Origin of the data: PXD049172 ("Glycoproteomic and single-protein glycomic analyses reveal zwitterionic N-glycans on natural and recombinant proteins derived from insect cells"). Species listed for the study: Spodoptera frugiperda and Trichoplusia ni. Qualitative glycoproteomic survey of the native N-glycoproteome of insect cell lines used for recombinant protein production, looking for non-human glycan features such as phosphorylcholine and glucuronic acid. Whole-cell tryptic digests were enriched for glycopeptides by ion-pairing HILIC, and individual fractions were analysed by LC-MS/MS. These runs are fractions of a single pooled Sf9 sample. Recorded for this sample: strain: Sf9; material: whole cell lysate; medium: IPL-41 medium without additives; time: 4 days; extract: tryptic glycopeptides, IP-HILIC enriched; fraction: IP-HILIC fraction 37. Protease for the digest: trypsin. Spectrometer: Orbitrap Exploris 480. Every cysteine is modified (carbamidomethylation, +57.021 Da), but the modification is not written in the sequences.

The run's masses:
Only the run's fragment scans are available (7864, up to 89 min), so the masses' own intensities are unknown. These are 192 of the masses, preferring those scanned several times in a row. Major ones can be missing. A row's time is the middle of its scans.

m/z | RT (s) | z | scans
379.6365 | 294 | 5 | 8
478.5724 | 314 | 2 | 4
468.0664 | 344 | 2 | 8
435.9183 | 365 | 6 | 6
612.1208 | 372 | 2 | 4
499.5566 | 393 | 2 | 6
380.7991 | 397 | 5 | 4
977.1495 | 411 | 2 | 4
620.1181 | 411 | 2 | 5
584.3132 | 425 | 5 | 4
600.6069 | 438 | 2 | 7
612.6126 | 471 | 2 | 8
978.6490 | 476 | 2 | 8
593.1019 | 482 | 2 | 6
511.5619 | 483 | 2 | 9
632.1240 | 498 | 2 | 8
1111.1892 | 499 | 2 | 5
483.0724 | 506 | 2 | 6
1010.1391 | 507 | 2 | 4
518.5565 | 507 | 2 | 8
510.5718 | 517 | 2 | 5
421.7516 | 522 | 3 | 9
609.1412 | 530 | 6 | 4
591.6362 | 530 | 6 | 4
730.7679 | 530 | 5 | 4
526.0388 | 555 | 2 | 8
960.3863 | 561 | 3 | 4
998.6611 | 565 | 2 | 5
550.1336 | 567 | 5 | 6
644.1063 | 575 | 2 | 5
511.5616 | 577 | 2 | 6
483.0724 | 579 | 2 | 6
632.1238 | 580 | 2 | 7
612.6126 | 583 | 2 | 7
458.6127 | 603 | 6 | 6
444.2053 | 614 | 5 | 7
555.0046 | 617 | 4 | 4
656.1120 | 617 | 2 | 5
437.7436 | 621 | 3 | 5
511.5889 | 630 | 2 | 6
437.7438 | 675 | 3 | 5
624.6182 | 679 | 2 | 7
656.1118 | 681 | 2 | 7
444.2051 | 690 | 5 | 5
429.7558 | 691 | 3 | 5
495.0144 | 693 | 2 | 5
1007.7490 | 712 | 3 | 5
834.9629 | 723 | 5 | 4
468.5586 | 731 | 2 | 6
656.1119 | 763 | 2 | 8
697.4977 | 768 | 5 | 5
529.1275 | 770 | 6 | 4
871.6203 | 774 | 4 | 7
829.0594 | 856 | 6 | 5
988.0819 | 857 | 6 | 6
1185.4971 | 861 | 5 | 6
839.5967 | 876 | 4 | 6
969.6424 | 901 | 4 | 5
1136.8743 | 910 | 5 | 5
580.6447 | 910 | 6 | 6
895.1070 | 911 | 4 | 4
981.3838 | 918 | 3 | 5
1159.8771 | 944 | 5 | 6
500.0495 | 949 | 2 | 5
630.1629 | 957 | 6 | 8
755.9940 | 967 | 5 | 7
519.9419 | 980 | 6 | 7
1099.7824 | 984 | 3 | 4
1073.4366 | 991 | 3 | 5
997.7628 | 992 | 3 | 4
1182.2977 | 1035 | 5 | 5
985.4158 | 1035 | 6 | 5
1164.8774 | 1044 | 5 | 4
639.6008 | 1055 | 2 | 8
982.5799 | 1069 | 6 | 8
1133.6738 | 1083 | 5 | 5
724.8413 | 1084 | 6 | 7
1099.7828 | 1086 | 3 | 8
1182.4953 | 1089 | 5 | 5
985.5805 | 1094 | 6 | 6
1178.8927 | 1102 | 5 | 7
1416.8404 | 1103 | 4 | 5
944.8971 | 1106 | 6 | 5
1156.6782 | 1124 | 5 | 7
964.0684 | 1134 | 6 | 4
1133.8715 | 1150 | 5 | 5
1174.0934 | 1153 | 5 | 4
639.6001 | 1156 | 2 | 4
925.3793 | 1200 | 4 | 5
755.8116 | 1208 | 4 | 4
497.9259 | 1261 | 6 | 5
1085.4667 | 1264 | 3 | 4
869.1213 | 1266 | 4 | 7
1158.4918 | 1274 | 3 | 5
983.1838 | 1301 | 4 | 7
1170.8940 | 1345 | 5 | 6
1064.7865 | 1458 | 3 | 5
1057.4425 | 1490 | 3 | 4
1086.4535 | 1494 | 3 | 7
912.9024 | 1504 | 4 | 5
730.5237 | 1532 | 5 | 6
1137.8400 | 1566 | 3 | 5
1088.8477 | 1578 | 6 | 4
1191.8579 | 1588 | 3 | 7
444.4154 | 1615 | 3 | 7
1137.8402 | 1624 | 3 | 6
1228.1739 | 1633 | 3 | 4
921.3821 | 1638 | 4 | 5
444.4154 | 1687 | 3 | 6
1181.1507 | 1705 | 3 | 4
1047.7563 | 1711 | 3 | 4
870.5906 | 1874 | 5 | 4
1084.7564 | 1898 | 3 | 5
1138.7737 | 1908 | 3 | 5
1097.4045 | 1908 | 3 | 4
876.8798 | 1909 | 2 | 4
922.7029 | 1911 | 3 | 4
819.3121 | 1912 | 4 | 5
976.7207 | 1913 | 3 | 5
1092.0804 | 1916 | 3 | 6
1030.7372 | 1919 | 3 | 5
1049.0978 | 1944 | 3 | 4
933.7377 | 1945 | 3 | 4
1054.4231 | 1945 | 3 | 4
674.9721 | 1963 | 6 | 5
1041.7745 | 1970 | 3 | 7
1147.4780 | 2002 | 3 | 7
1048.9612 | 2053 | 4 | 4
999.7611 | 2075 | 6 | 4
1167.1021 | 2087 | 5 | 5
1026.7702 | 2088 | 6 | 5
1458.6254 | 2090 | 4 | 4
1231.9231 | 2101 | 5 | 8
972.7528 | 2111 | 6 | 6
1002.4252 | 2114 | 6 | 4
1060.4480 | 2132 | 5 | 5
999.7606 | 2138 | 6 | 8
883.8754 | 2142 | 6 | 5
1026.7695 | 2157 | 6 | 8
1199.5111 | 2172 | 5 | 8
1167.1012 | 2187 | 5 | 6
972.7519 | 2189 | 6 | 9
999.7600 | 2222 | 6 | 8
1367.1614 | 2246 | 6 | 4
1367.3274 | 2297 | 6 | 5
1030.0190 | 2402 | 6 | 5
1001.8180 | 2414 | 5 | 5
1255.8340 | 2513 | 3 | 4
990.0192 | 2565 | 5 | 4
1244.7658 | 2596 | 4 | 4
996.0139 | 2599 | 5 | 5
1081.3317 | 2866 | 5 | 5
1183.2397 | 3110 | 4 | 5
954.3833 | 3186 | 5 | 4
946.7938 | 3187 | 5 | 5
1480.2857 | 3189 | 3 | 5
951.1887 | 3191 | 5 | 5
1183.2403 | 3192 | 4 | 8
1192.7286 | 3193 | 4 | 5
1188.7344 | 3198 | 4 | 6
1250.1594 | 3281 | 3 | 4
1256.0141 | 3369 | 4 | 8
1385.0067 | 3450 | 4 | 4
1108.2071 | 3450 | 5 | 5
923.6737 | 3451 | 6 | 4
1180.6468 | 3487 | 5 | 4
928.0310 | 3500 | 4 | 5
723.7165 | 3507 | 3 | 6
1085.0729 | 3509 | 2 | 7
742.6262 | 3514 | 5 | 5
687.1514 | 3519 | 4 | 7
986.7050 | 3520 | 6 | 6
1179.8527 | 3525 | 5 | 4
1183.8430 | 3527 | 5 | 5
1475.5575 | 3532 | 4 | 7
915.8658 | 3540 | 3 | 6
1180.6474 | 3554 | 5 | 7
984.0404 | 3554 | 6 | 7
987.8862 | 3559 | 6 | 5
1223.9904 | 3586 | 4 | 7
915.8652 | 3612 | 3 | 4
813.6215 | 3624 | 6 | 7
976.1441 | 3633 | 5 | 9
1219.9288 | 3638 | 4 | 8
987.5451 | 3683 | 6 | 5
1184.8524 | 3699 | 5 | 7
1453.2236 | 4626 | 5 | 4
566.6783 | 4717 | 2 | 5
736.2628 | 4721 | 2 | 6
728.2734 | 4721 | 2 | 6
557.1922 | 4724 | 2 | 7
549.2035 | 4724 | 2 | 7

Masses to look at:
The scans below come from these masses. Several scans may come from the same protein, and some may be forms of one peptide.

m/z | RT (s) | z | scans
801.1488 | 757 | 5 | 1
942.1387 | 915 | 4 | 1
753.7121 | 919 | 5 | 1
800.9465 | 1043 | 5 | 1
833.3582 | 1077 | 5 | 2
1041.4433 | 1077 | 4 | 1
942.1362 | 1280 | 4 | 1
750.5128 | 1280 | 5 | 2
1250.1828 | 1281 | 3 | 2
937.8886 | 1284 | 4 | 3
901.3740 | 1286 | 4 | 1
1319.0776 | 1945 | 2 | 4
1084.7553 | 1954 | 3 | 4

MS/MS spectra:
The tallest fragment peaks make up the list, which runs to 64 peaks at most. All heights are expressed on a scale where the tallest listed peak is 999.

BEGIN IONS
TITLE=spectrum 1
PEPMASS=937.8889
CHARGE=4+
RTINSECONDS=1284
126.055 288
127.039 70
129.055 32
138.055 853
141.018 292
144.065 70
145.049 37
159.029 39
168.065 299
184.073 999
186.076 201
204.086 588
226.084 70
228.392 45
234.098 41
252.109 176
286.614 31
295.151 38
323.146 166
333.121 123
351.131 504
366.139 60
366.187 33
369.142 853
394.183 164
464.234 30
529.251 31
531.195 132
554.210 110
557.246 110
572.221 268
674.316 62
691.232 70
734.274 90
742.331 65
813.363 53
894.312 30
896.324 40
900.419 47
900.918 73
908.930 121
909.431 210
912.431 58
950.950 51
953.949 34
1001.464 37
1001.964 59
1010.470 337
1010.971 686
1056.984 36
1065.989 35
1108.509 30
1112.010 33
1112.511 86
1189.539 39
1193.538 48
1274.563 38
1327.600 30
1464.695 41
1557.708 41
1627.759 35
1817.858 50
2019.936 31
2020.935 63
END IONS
Best candidate: GGHAAYGQAVNYHMVNK plus an N-glycan near 1931 Da; its composition is open, taking the precursor as the M+1 isotope peak - 90%
Source protein: NPC intracellular cholesterol transporter 1 isoform X1 (LOC118272229, A0A9R0DMH8)
Fragment matches: HexNAc fragment (138.055) | HexNAc fragment (144.065) | HexNAc-2H2O (168.065) | HexNAc-H2O (186.076) | HexNAc (204.086) | b3-H2O (234.098) | b3 (252.109) | a4 (295.151) | b4 (323.146) | HexHexNAc (366.139) | a5 (366.187) | b5 (394.183) | a6 (529.251) | b6 (557.246) | b8 (742.331) | b9 (813.363) | Y0++ (908.930) | Y0++ isotope (909.431) | b10 (912.431) | Y1++ (1010.470) | Y1++ isotope (1010.971) | Y2++ (1112.010) | Y2++ isotope (1112.511) | b12 (1189.539) | Y1 (2019.936) | Y1 isotope (2020.935)

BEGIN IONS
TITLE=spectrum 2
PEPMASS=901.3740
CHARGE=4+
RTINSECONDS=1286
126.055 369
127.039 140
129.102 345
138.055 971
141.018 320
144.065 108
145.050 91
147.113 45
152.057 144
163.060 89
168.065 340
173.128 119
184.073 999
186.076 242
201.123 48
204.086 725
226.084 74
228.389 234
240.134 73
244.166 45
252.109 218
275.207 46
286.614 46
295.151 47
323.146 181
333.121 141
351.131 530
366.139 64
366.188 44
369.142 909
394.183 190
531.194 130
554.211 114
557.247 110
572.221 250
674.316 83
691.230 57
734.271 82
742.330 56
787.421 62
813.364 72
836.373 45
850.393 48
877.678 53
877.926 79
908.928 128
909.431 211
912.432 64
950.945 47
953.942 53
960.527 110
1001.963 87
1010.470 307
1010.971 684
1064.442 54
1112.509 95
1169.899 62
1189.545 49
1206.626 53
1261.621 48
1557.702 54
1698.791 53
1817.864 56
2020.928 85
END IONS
Best candidate: GGHAAYGQAVNYHMVN(+1784.63)K as its M+1 isotope - 90%
Source protein: NPC intracellular cholesterol transporter 1 isoform X1 (LOC118272229, A0A9R0DMH8)
Fragment matches: y1-H2O (129.102) | HexNAc fragment (138.055) | HexNAc fragment (144.065) | y1 (147.113) | HexNAc-2H2O (168.065) | HexNAc-H2O (186.076) | HexNAc (204.086) | b3 (252.109) | a4 (295.151) | b4 (323.146) | HexHexNAc (366.139) | a5 (366.188) | b5 (394.183) | b6 (557.247) | b8 (742.330) | b9 (813.364) | Y0++ (908.928) | Y0++ isotope (909.431) | b10 (912.432) | Y1++ (1010.470) | Y1++ isotope (1010.971) | b12 (1189.545)

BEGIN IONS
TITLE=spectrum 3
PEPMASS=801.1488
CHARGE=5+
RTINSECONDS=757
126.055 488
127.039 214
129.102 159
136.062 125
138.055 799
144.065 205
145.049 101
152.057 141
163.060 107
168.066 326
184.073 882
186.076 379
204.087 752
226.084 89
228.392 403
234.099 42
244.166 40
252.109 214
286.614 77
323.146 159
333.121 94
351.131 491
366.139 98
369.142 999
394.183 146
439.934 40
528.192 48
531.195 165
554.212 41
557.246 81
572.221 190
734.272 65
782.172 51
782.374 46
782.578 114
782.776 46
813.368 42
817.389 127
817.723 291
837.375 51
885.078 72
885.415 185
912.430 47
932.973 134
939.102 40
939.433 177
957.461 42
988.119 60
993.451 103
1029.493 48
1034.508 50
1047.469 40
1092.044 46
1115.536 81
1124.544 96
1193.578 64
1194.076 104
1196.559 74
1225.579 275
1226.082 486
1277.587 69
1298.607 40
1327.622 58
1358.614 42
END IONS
Best candidate: GGHAAYGQAVNYHM(+15.99)VNKSQAK carrying about 1753 Da of N-glycan of unsettled composition, taking the precursor as the M+2 isotope peak - 90%
Source protein: NPC intracellular cholesterol transporter 1 isoform X1 (LOC118272229, A0A9R0DMH8)
Fragment matches: y1-H2O (129.102) | HexNAc fragment (138.055) | HexNAc fragment (144.065) | HexNAc-2H2O (168.066) | HexNAc-H2O (186.076) | HexNAc (204.087) | b3-H2O (234.099) | b3 (252.109) | b4 (323.146) | HexHexNAc (366.139) | b5 (394.183) | Hex2HexNAc (528.192) | b6 (557.246) | b9 (813.368) | Y1+++ (817.389) | Y1+++ isotope (817.723) | Y2+++ (885.078) | Y2+++ isotope (885.415) | b10 (912.430) | Y3+++ (939.102) | Y1++ (1225.579) | Y1++ isotope (1226.082) | Y1+Fuc++ (1298.607)

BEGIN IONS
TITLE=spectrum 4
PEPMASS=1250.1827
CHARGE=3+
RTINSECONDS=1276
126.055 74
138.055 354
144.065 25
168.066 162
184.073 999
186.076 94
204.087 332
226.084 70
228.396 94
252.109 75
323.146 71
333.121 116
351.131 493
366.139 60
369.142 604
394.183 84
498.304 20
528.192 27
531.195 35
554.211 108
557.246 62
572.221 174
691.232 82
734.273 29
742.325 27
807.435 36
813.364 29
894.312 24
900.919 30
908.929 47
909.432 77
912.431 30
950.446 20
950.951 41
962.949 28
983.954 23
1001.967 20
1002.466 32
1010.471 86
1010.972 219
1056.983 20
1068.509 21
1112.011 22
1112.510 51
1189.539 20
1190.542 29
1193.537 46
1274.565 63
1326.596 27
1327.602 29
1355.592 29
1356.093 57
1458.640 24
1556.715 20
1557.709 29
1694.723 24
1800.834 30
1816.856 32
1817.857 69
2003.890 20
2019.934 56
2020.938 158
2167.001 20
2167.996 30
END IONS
Best candidate: GGHAAYGQAVNYHMVNK plus an N-glycan near 1931 Da; its composition is open, taking the precursor as the M+1 isotope peak - 90%
Source protein: NPC intracellular cholesterol transporter 1 isoform X1 (LOC118272229, A0A9R0DMH8)
Fragment matches: HexNAc fragment (138.055) | HexNAc fragment (144.065) | HexNAc-2H2O (168.066) | HexNAc-H2O (186.076) | HexNAc (204.087) | b3 (252.109) | b4 (323.146) | HexHexNAc (366.139) | b5 (394.183) | Hex2HexNAc (528.192) | b6 (557.246) | b8 (742.325) | b9 (813.364) | Y0++ (908.929) | Y0++ isotope (909.432) | b10 (912.431) | Y1++ (1010.471) | Y2++ (1112.011) | Y2++ isotope (1112.510) | b12 (1189.539) | b12 isotope (1190.542) | b13 (1326.596) | b13 isotope (1327.602) | b15 (1556.715) | b15 isotope (1557.709) | Y0 (1816.856) | Y1 (2019.934)

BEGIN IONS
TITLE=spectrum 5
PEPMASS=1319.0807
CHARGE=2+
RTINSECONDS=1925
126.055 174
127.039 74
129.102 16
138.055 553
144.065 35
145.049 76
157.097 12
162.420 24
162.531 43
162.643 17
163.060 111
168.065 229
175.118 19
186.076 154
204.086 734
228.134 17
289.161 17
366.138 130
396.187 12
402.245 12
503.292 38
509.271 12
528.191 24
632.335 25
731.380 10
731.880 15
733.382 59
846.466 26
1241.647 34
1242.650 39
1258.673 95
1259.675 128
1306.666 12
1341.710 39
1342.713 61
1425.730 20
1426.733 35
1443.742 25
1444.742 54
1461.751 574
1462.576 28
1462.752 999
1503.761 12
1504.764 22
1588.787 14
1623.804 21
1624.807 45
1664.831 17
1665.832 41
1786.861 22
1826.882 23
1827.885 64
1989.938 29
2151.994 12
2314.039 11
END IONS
Best candidate: GVAAN(+1378.48)LTETLNR - 90%
Source protein: NPC intracellular cholesterol transporter 1 isoform X1 (LOC118272229, A0A9R0DMH8)
Fragment matches: a2 (129.102) | HexNAc fragment (138.055) | HexNAc fragment (144.065) | b2 (157.097) | HexNAc-2H2O (168.065) | y1 (175.118) | HexNAc-H2O (186.076) | HexNAc (204.086) | b3 (228.134) | y2 (289.161) | HexHexNAc (366.138) | b5-NH3 (396.187) | y3 (402.245) | y4 (503.292) | b6-NH3 (509.271) | Hex2HexNAc (528.191) | y5 (632.335) | Y1++ (731.380) | Y1++ isotope (731.880) | y6 (733.382) | y7 (846.466) | Y0 (1258.673) | Y0 isotope (1259.675) | Y1 (1461.751) | Y1 isotope (1462.752) | Y2 (1664.831) | Y3 (1826.882)

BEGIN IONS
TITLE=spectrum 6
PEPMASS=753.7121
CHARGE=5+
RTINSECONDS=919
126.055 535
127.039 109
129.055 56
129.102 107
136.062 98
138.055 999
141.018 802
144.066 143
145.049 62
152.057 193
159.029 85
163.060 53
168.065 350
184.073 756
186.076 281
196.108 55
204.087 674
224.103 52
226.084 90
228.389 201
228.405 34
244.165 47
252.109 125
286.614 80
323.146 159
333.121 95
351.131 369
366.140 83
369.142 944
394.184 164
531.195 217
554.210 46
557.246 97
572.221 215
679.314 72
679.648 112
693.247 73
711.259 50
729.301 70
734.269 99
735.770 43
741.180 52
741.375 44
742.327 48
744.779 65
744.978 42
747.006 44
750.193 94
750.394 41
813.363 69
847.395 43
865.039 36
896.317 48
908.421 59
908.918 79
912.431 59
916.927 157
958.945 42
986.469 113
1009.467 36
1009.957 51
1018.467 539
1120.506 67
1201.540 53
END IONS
Best candidate: GGHAAYGQAVNYHM(+15.99)VNK carrying about 1931 Da of N-glycan of unsettled composition, taking the precursor as the M+1 isotope peak - 90%
Source protein: NPC intracellular cholesterol transporter 1 isoform X1 (LOC118272229, A0A9R0DMH8)
Fragment matches: y1-H2O (129.102) | HexNAc fragment (138.055) | HexNAc fragment (144.066) | HexNAc-2H2O (168.065) | HexNAc-H2O (186.076) | HexNAc (204.087) | b3 (252.109) | b4 (323.146) | HexHexNAc (366.140) | b5 (394.184) | b6 (557.246) | Y1+++ (679.314) | Y1+++ isotope (679.648) | b8 (742.327) | Y2+++ (747.006) | b9 (813.363) | b10 (912.431) | Y0++ (916.927) | Y1++ (1018.467)

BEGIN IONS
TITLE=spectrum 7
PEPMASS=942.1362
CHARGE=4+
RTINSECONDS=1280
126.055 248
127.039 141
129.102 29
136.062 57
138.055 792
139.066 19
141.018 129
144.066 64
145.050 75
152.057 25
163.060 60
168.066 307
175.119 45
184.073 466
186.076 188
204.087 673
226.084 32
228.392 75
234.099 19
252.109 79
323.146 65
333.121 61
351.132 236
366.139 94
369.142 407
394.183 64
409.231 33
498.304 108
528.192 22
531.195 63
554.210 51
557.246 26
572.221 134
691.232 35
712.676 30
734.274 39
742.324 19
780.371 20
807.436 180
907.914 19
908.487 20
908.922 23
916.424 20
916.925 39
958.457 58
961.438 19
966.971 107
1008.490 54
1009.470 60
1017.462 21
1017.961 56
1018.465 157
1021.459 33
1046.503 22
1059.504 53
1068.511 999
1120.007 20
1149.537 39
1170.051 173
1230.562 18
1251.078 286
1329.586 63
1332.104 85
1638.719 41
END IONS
Best candidate: GGHAAYGQAVNYHM(+15.99)VNK, glycosylated (about 1931 Da of glycan, composition uncertain), taking the precursor as the M+2 isotope peak - 90%
Source protein: NPC intracellular cholesterol transporter 1 isoform X1 (LOC118272229, A0A9R0DMH8)
Fragment matches: y1-H2O (129.102) | HexNAc fragment (138.055) | HexNAc fragment (144.066) | HexNAc-2H2O (168.066) | HexNAc-H2O (186.076) | HexNAc (204.087) | b3-H2O (234.099) | b3 (252.109) | b4 (323.146) | HexHexNAc (366.139) | b5 (394.183) | Hex2HexNAc (528.192) | b6 (557.246) | b8 (742.324) | Y0++ (916.925) | Y1++ (1018.465) | Y2++ (1120.007)

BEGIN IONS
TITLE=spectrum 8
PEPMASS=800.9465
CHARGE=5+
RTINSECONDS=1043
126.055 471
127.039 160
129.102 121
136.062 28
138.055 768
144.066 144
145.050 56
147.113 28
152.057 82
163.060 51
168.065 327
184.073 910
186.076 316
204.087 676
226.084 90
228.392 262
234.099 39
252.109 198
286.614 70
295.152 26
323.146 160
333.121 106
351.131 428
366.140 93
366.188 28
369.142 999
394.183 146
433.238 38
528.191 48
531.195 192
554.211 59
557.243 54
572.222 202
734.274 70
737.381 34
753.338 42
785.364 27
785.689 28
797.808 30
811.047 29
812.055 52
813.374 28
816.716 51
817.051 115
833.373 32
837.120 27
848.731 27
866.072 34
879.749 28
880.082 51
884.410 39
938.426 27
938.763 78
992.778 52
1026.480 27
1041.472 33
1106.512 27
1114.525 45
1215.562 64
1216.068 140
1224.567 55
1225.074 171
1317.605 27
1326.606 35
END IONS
Best candidate: unknown

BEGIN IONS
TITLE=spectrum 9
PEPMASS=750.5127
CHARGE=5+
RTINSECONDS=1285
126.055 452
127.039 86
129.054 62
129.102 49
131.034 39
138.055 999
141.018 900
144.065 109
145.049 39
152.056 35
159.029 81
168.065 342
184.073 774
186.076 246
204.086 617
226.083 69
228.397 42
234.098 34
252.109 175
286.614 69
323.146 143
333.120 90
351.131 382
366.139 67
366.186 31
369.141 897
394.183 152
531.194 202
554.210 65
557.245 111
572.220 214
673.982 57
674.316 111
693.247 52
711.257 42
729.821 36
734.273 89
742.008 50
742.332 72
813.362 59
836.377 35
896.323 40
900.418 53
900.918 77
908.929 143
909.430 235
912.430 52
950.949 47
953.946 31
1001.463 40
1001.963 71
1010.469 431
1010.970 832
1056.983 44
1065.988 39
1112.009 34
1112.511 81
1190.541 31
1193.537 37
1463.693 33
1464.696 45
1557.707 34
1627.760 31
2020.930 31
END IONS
Best candidate: GGHAAYGQAVNYHMVNK, glycosylated (about 1931 Da of glycan, composition uncertain), taking the precursor as the M+1 isotope peak - 90%
Source protein: NPC intracellular cholesterol transporter 1 isoform X1 (LOC118272229, A0A9R0DMH8)
Fragment matches: y1-H2O (129.102) | HexNAc fragment (138.055) | HexNAc fragment (144.065) | HexNAc-2H2O (168.065) | HexNAc-H2O (186.076) | HexNAc (204.086) | b3-H2O (234.098) | b3 (252.109) | b4 (323.146) | HexHexNAc (366.139) | a5 (366.186) | b5 (394.183) | b6 (557.245) | Y1+++ (673.982) | Y1+++ isotope (674.316) | b8 (742.332) | b9 (813.362) | Y0++ (908.929) | Y0++ isotope (909.430) | b10 (912.430) | Y1++ (1010.469) | Y1++ isotope (1010.970) | Y2++ (1112.009) | Y2++ isotope (1112.511)

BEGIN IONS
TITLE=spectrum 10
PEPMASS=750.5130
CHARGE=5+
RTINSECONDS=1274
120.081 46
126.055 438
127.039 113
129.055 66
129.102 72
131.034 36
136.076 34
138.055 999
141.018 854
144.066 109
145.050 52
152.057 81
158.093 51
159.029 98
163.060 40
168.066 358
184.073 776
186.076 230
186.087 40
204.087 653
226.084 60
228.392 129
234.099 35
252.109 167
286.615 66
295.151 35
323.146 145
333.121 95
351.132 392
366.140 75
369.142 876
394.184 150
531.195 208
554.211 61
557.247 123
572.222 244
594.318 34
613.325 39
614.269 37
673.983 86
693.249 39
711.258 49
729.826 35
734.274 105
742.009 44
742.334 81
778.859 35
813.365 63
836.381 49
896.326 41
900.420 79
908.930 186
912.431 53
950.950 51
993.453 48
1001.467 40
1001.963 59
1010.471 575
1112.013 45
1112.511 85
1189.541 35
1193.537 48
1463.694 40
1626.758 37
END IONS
Best candidate: GGHAAYGQAVNYHMVNK, glycosylated (about 1931 Da of glycan, composition uncertain), taking the precursor as the M+1 isotope peak - 90%
Source protein: NPC intracellular cholesterol transporter 1 isoform X1 (LOC118272229, A0A9R0DMH8)
Fragment matches: y1-H2O (129.102) | imm. Y (136.076) | HexNAc fragment (138.055) | HexNAc fragment (144.066) | GQ-CO internal (158.093) | HexNAc-2H2O (168.066) | HexNAc-H2O (186.076) | GQ internal (186.087) | HexNAc (204.087) | b3-H2O (234.099) | b3 (252.109) | a4 (295.151) | b4 (323.146) | HexHexNAc (366.140) | b5 (394.184) | b6 (557.247) | b7 (614.269) | Y1+++ (673.983) | b8 (742.334) | b15++ (778.859) | b9 (813.365) | Y0++ (908.930) | b10 (912.431) | Y1++ (1010.471) | Y2++ (1112.013) | Y2++ isotope (1112.511) | b12 (1189.541)

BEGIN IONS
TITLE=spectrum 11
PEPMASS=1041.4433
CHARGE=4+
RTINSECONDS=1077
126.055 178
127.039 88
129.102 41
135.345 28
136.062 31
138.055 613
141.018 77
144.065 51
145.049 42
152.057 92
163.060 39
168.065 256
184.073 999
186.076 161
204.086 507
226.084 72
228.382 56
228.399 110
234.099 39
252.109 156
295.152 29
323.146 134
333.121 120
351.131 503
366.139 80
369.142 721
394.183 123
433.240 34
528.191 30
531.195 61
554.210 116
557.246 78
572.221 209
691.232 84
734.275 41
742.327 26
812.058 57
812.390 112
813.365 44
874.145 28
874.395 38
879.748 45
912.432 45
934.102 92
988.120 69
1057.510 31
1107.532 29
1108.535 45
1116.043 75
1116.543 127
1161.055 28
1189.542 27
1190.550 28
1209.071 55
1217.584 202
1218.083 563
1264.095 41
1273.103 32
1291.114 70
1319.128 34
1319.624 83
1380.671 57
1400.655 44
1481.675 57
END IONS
Best candidate: GGHAAYGQAVNYHMVN(+1930.69)KSQAK as its M+1 isotope - 90%
Source protein: NPC intracellular cholesterol transporter 1 isoform X1 (LOC118272229, A0A9R0DMH8)
Fragment matches: y1-H2O (129.102) | HexNAc fragment (138.055) | HexNAc fragment (144.065) | HexNAc-2H2O (168.065) | HexNAc-H2O (186.076) | HexNAc (204.086) | b3-H2O (234.099) | b3 (252.109) | a4 (295.152) | b4 (323.146) | HexHexNAc (366.139) | b5 (394.183) | y4 (433.240) | Hex2HexNAc (528.191) | b6 (557.246) | b8 (742.327) | Y1+++ (812.058) | Y1+++ isotope (812.390) | b9 (813.365) | Y2+++ (879.748) | b10 (912.432) | Y0++ (1116.043) | Y0++ isotope (1116.543) | b12 (1189.542) | b12 isotope (1190.550) | Y1++ (1217.584) | Y1++ isotope (1218.083) | Y2++ (1319.128) | Y2++ isotope (1319.624)

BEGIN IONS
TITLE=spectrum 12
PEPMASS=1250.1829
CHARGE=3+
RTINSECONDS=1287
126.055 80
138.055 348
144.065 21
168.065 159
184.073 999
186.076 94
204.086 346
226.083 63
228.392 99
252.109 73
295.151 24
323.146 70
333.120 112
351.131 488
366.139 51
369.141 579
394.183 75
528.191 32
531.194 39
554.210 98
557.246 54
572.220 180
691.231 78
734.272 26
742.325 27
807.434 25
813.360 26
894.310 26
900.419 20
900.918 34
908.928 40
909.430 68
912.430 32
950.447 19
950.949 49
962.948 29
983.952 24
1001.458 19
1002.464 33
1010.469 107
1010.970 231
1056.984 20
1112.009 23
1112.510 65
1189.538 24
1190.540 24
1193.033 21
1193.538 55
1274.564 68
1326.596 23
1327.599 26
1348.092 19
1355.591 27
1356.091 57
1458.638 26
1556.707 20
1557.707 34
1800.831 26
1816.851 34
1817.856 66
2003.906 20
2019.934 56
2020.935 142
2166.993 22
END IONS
Best candidate: GGHAAYGQAVNYHMVNK carrying about 1931 Da of N-glycan of unsettled composition, taking the precursor as the M+1 isotope peak - 90%
Source protein: NPC intracellular cholesterol transporter 1 isoform X1 (LOC118272229, A0A9R0DMH8)
Fragment matches: HexNAc fragment (138.055) | HexNAc fragment (144.065) | HexNAc-2H2O (168.065) | HexNAc-H2O (186.076) | HexNAc (204.086) | b3 (252.109) | a4 (295.151) | b4 (323.146) | HexHexNAc (366.139) | b5 (394.183) | Hex2HexNAc (528.191) | b6 (557.246) | b8 (742.325) | b9 (813.360) | Y0++ (908.928) | Y0++ isotope (909.430) | b10 (912.430) | Y1++ (1010.469) | Y1++ isotope (1010.970) | Y2++ (1112.009) | b12 (1189.538) | b12 isotope (1190.540) | Y3++ (1193.033) | Y3++ isotope (1193.538) | b13 (1326.596) | b13 isotope (1327.599) | b15 (1556.707) | b15 isotope (1557.707) | Y0 (1816.851) | Y0 isotope (1817.856) | Y1 (2019.934)

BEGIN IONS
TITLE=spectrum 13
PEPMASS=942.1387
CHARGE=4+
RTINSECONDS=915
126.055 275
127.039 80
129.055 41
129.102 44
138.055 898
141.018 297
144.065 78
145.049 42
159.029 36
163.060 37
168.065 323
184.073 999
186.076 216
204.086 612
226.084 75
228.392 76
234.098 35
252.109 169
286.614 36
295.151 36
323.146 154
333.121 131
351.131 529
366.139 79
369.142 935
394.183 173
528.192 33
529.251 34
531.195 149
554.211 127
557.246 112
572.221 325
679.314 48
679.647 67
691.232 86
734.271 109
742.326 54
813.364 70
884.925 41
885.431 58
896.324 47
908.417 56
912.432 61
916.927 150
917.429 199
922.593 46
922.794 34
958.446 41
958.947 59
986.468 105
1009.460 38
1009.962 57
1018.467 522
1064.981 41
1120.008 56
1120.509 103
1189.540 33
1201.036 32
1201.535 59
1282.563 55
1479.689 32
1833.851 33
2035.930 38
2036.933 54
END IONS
Best candidate: GGHAAYGQAVNYHM(+15.99)VN(+1930.69)K as its M+2 isotope - 90%
Source protein: NPC intracellular cholesterol transporter 1 isoform X1 (LOC118272229, A0A9R0DMH8)
Fragment matches: y1-H2O (129.102) | HexNAc fragment (138.055) | HexNAc fragment (144.065) | HexNAc-2H2O (168.065) | HexNAc-H2O (186.076) | HexNAc (204.086) | b3-H2O (234.098) | b3 (252.109) | a4 (295.151) | b4 (323.146) | HexHexNAc (366.139) | b5 (394.183) | Hex2HexNAc (528.192) | a6 (529.251) | b6 (557.246) | Y1+++ (679.314) | Y1+++ isotope (679.647) | b8 (742.326) | b9 (813.364) | b10 (912.432) | Y0++ (916.927) | Y0++ isotope (917.429) | Y1++ (1018.467) | Y2++ (1120.008) | Y2++ isotope (1120.509) | b12 (1189.540) | Y3++ (1201.036) | Y3++ isotope (1201.535) | Y1 (2035.930) | Y1 isotope (2036.933)

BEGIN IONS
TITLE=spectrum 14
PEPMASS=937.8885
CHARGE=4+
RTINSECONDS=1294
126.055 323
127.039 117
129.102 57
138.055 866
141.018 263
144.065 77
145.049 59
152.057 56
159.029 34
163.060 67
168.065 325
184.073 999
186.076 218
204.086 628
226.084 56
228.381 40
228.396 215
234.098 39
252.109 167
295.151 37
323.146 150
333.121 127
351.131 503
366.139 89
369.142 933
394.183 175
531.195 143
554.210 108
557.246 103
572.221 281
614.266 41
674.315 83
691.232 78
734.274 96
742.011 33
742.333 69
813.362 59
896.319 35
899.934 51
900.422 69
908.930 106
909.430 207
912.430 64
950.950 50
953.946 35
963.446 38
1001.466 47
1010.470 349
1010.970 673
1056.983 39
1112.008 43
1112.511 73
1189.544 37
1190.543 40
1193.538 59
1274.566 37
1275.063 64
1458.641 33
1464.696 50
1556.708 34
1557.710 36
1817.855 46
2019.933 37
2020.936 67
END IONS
Best candidate: GGHAAYGQAVNYHMVNK with an N-glycan of about 1931 Da, composition not settled, taking the precursor as the M+1 isotope peak - 90%
Source protein: NPC intracellular cholesterol transporter 1 isoform X1 (LOC118272229, A0A9R0DMH8)
Fragment matches: y1-H2O (129.102) | HexNAc fragment (138.055) | HexNAc fragment (144.065) | HexNAc-2H2O (168.065) | HexNAc-H2O (186.076) | HexNAc (204.086) | b3-H2O (234.098) | b3 (252.109) | a4 (295.151) | b4 (323.146) | HexHexNAc (366.139) | b5 (394.183) | b6 (557.246) | b7 (614.266) | b8 (742.333) | b9 (813.362) | Y0++ (908.930) | Y0++ isotope (909.430) | b10 (912.430) | Y1++ (1010.470) | Y1++ isotope (1010.970) | Y2++ (1112.008) | Y2++ isotope (1112.511) | b12 (1189.544) | b12 isotope (1190.543) | b15 (1556.708) | b15 isotope (1557.710) | Y1 (2019.933) | Y1 isotope (2020.936)

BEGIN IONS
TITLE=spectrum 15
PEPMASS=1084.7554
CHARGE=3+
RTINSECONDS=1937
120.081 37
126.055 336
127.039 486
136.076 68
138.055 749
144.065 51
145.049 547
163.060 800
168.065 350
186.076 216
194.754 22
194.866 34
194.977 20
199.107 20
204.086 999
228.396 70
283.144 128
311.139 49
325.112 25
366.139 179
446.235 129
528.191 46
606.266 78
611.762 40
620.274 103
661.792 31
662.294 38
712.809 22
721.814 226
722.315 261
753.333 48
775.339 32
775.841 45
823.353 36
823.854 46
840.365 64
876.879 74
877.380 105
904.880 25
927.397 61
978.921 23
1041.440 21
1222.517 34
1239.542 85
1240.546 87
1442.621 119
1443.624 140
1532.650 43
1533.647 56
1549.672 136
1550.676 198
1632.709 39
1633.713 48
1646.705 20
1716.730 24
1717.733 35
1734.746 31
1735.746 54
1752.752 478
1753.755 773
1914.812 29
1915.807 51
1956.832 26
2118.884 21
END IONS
Best candidate: YFPTN(+1702.58)SSFCPSSR - 90%
Source protein: NPC intracellular cholesterol transporter 1 isoform X1 (LOC118272229, A0A9R0DMH8)
Fragment matches: imm. F (120.081) | imm. Y (136.076) | HexNAc fragment (138.055) | HexNAc fragment (144.065) | HexNAc-2H2O (168.065) | HexNAc-H2O (186.076) | PT internal (199.107) | HexNAc (204.086) | a2 (283.144) | b2 (311.139) | HexHexNAc (366.139) | y4 (446.235) | Hex2HexNAc (528.191) | y5 (606.266) | y11-NH3++ (611.762) | y11++ (620.274) | y6 (753.333) | Y0++ (775.339) | Y0++ isotope (775.841) | y7 (840.365) | Y1++ (876.879) | Y1++ isotope (877.380) | y8 (927.397) | y9 (1041.440) | y11-NH3 (1222.517) | y11 (1239.542) | y11 isotope (1240.546) | Y0 (1549.672) | Y0 isotope (1550.676) | Y1 (1752.752) | Y1 isotope (1753.755)

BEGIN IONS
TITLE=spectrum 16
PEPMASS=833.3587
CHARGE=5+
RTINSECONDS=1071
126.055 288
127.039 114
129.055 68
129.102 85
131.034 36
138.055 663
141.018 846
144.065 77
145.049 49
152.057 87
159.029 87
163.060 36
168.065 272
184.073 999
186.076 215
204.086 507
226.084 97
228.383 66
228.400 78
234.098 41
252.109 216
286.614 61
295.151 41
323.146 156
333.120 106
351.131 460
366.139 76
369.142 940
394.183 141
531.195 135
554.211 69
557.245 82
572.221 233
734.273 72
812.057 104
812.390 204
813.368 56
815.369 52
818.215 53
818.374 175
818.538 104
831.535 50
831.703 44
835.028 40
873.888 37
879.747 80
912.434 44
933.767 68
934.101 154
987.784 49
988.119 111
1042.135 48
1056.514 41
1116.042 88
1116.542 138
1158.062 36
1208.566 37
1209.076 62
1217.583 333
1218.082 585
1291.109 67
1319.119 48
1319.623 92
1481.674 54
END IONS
Best candidate: GGHAAYGQAVNYHMVN(+1930.69)KSQAK as its M+1 isotope - 90%
Source protein: NPC intracellular cholesterol transporter 1 isoform X1 (LOC118272229, A0A9R0DMH8)
Fragment matches: y1-H2O (129.102) | HexNAc fragment (138.055) | HexNAc fragment (144.065) | HexNAc-2H2O (168.065) | HexNAc-H2O (186.076) | HexNAc (204.086) | b3-H2O (234.098) | b3 (252.109) | a4 (295.151) | b4 (323.146) | HexHexNAc (366.139) | b5 (394.183) | b6 (557.245) | Y1+++ (812.057) | Y1+++ isotope (812.390) | b9 (813.368) | Y2+++ (879.747) | b10 (912.434) | Y3+++ (933.767) | Y3+++ isotope (934.101) | Y4+++ (987.784) | Y4+++ isotope (988.119) | Y0++ (1116.042) | Y0++ isotope (1116.542) | Y1++ (1217.583) | Y1++ isotope (1218.082) | Y2++ (1319.119) | Y2++ isotope (1319.623)

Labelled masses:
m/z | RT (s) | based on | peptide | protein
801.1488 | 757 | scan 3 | GGHAAYGQAVNYHM(+15.99)VNKSQAK plus an N-glycan near 1753 Da; its composition is open, taking the precursor as the M+2 isotope peak | NPC intracellular cholesterol transporter 1 isoform X1 (A0A9R0DMH8)
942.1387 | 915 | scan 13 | GGHAAYGQAVNYHM(+15.99)VN(+1930.69)K as its M+2 isotope | NPC intracellular cholesterol transporter 1 isoform X1 (A0A9R0DMH8)
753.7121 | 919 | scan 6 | GGHAAYGQAVNYHM(+15.99)VNK with an N-glycan of about 1931 Da, composition not settled, taking the precursor as the M+1 isotope peak | NPC intracellular cholesterol transporter 1 isoform X1 (A0A9R0DMH8)
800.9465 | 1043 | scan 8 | unlabelled | -
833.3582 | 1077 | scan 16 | GGHAAYGQAVNYHMVN(+1930.69)KSQAK as its M+1 isotope | NPC intracellular cholesterol transporter 1 isoform X1 (A0A9R0DMH8)
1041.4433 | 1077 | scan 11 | GGHAAYGQAVNYHMVN(+1930.69)KSQAK as its M+1 isotope | NPC intracellular cholesterol transporter 1 isoform X1 (A0A9R0DMH8)
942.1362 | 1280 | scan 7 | GGHAAYGQAVNYHM(+15.99)VNK plus an N-glycan near 1931 Da; its composition is open, taking the precursor as the M+2 isotope peak | NPC intracellular cholesterol transporter 1 isoform X1 (A0A9R0DMH8)
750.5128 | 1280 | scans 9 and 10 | GGHAAYGQAVNYHMVNK plus an N-glycan near 1931 Da; its composition is open, taking the precursor as the M+1 isotope peak | NPC intracellular cholesterol transporter 1 isoform X1 (A0A9R0DMH8)
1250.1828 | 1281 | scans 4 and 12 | GGHAAYGQAVNYHMVNK, glycosylated (about 1931 Da of glycan, composition uncertain), taking the precursor as the M+1 isotope peak | NPC intracellular cholesterol transporter 1 isoform X1 (A0A9R0DMH8)
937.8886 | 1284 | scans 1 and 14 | GGHAAYGQAVNYHMVNK with an N-glycan of about 1931 Da, composition not settled, taking the precursor as the M+1 isotope peak | NPC intracellular cholesterol transporter 1 isoform X1 (A0A9R0DMH8)
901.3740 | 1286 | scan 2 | GGHAAYGQAVNYHMVN(+1784.63)K as its M+1 isotope | NPC intracellular cholesterol transporter 1 isoform X1 (A0A9R0DMH8)
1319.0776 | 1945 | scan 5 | GVAAN(+1378.48)LTETLNR | NPC intracellular cholesterol transporter 1 isoform X1 (A0A9R0DMH8)
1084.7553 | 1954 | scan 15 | YFPTN(+1702.58)SSFCPSSR | NPC intracellular cholesterol transporter 1 isoform X1 (A0A9R0DMH8)

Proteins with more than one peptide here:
- Scans 1, 2, 3, 4, 5, 6, 7, 9, 10, 11, 12, 13, 14, 15 and 16: 4 peptides of NPC intracellular cholesterol transporter 1 isoform X1 (LOC118272229, A0A9R0DMH8). These scans cover residues 991-1003, 1046-1066 and 1094-1105 of its 1338 residues.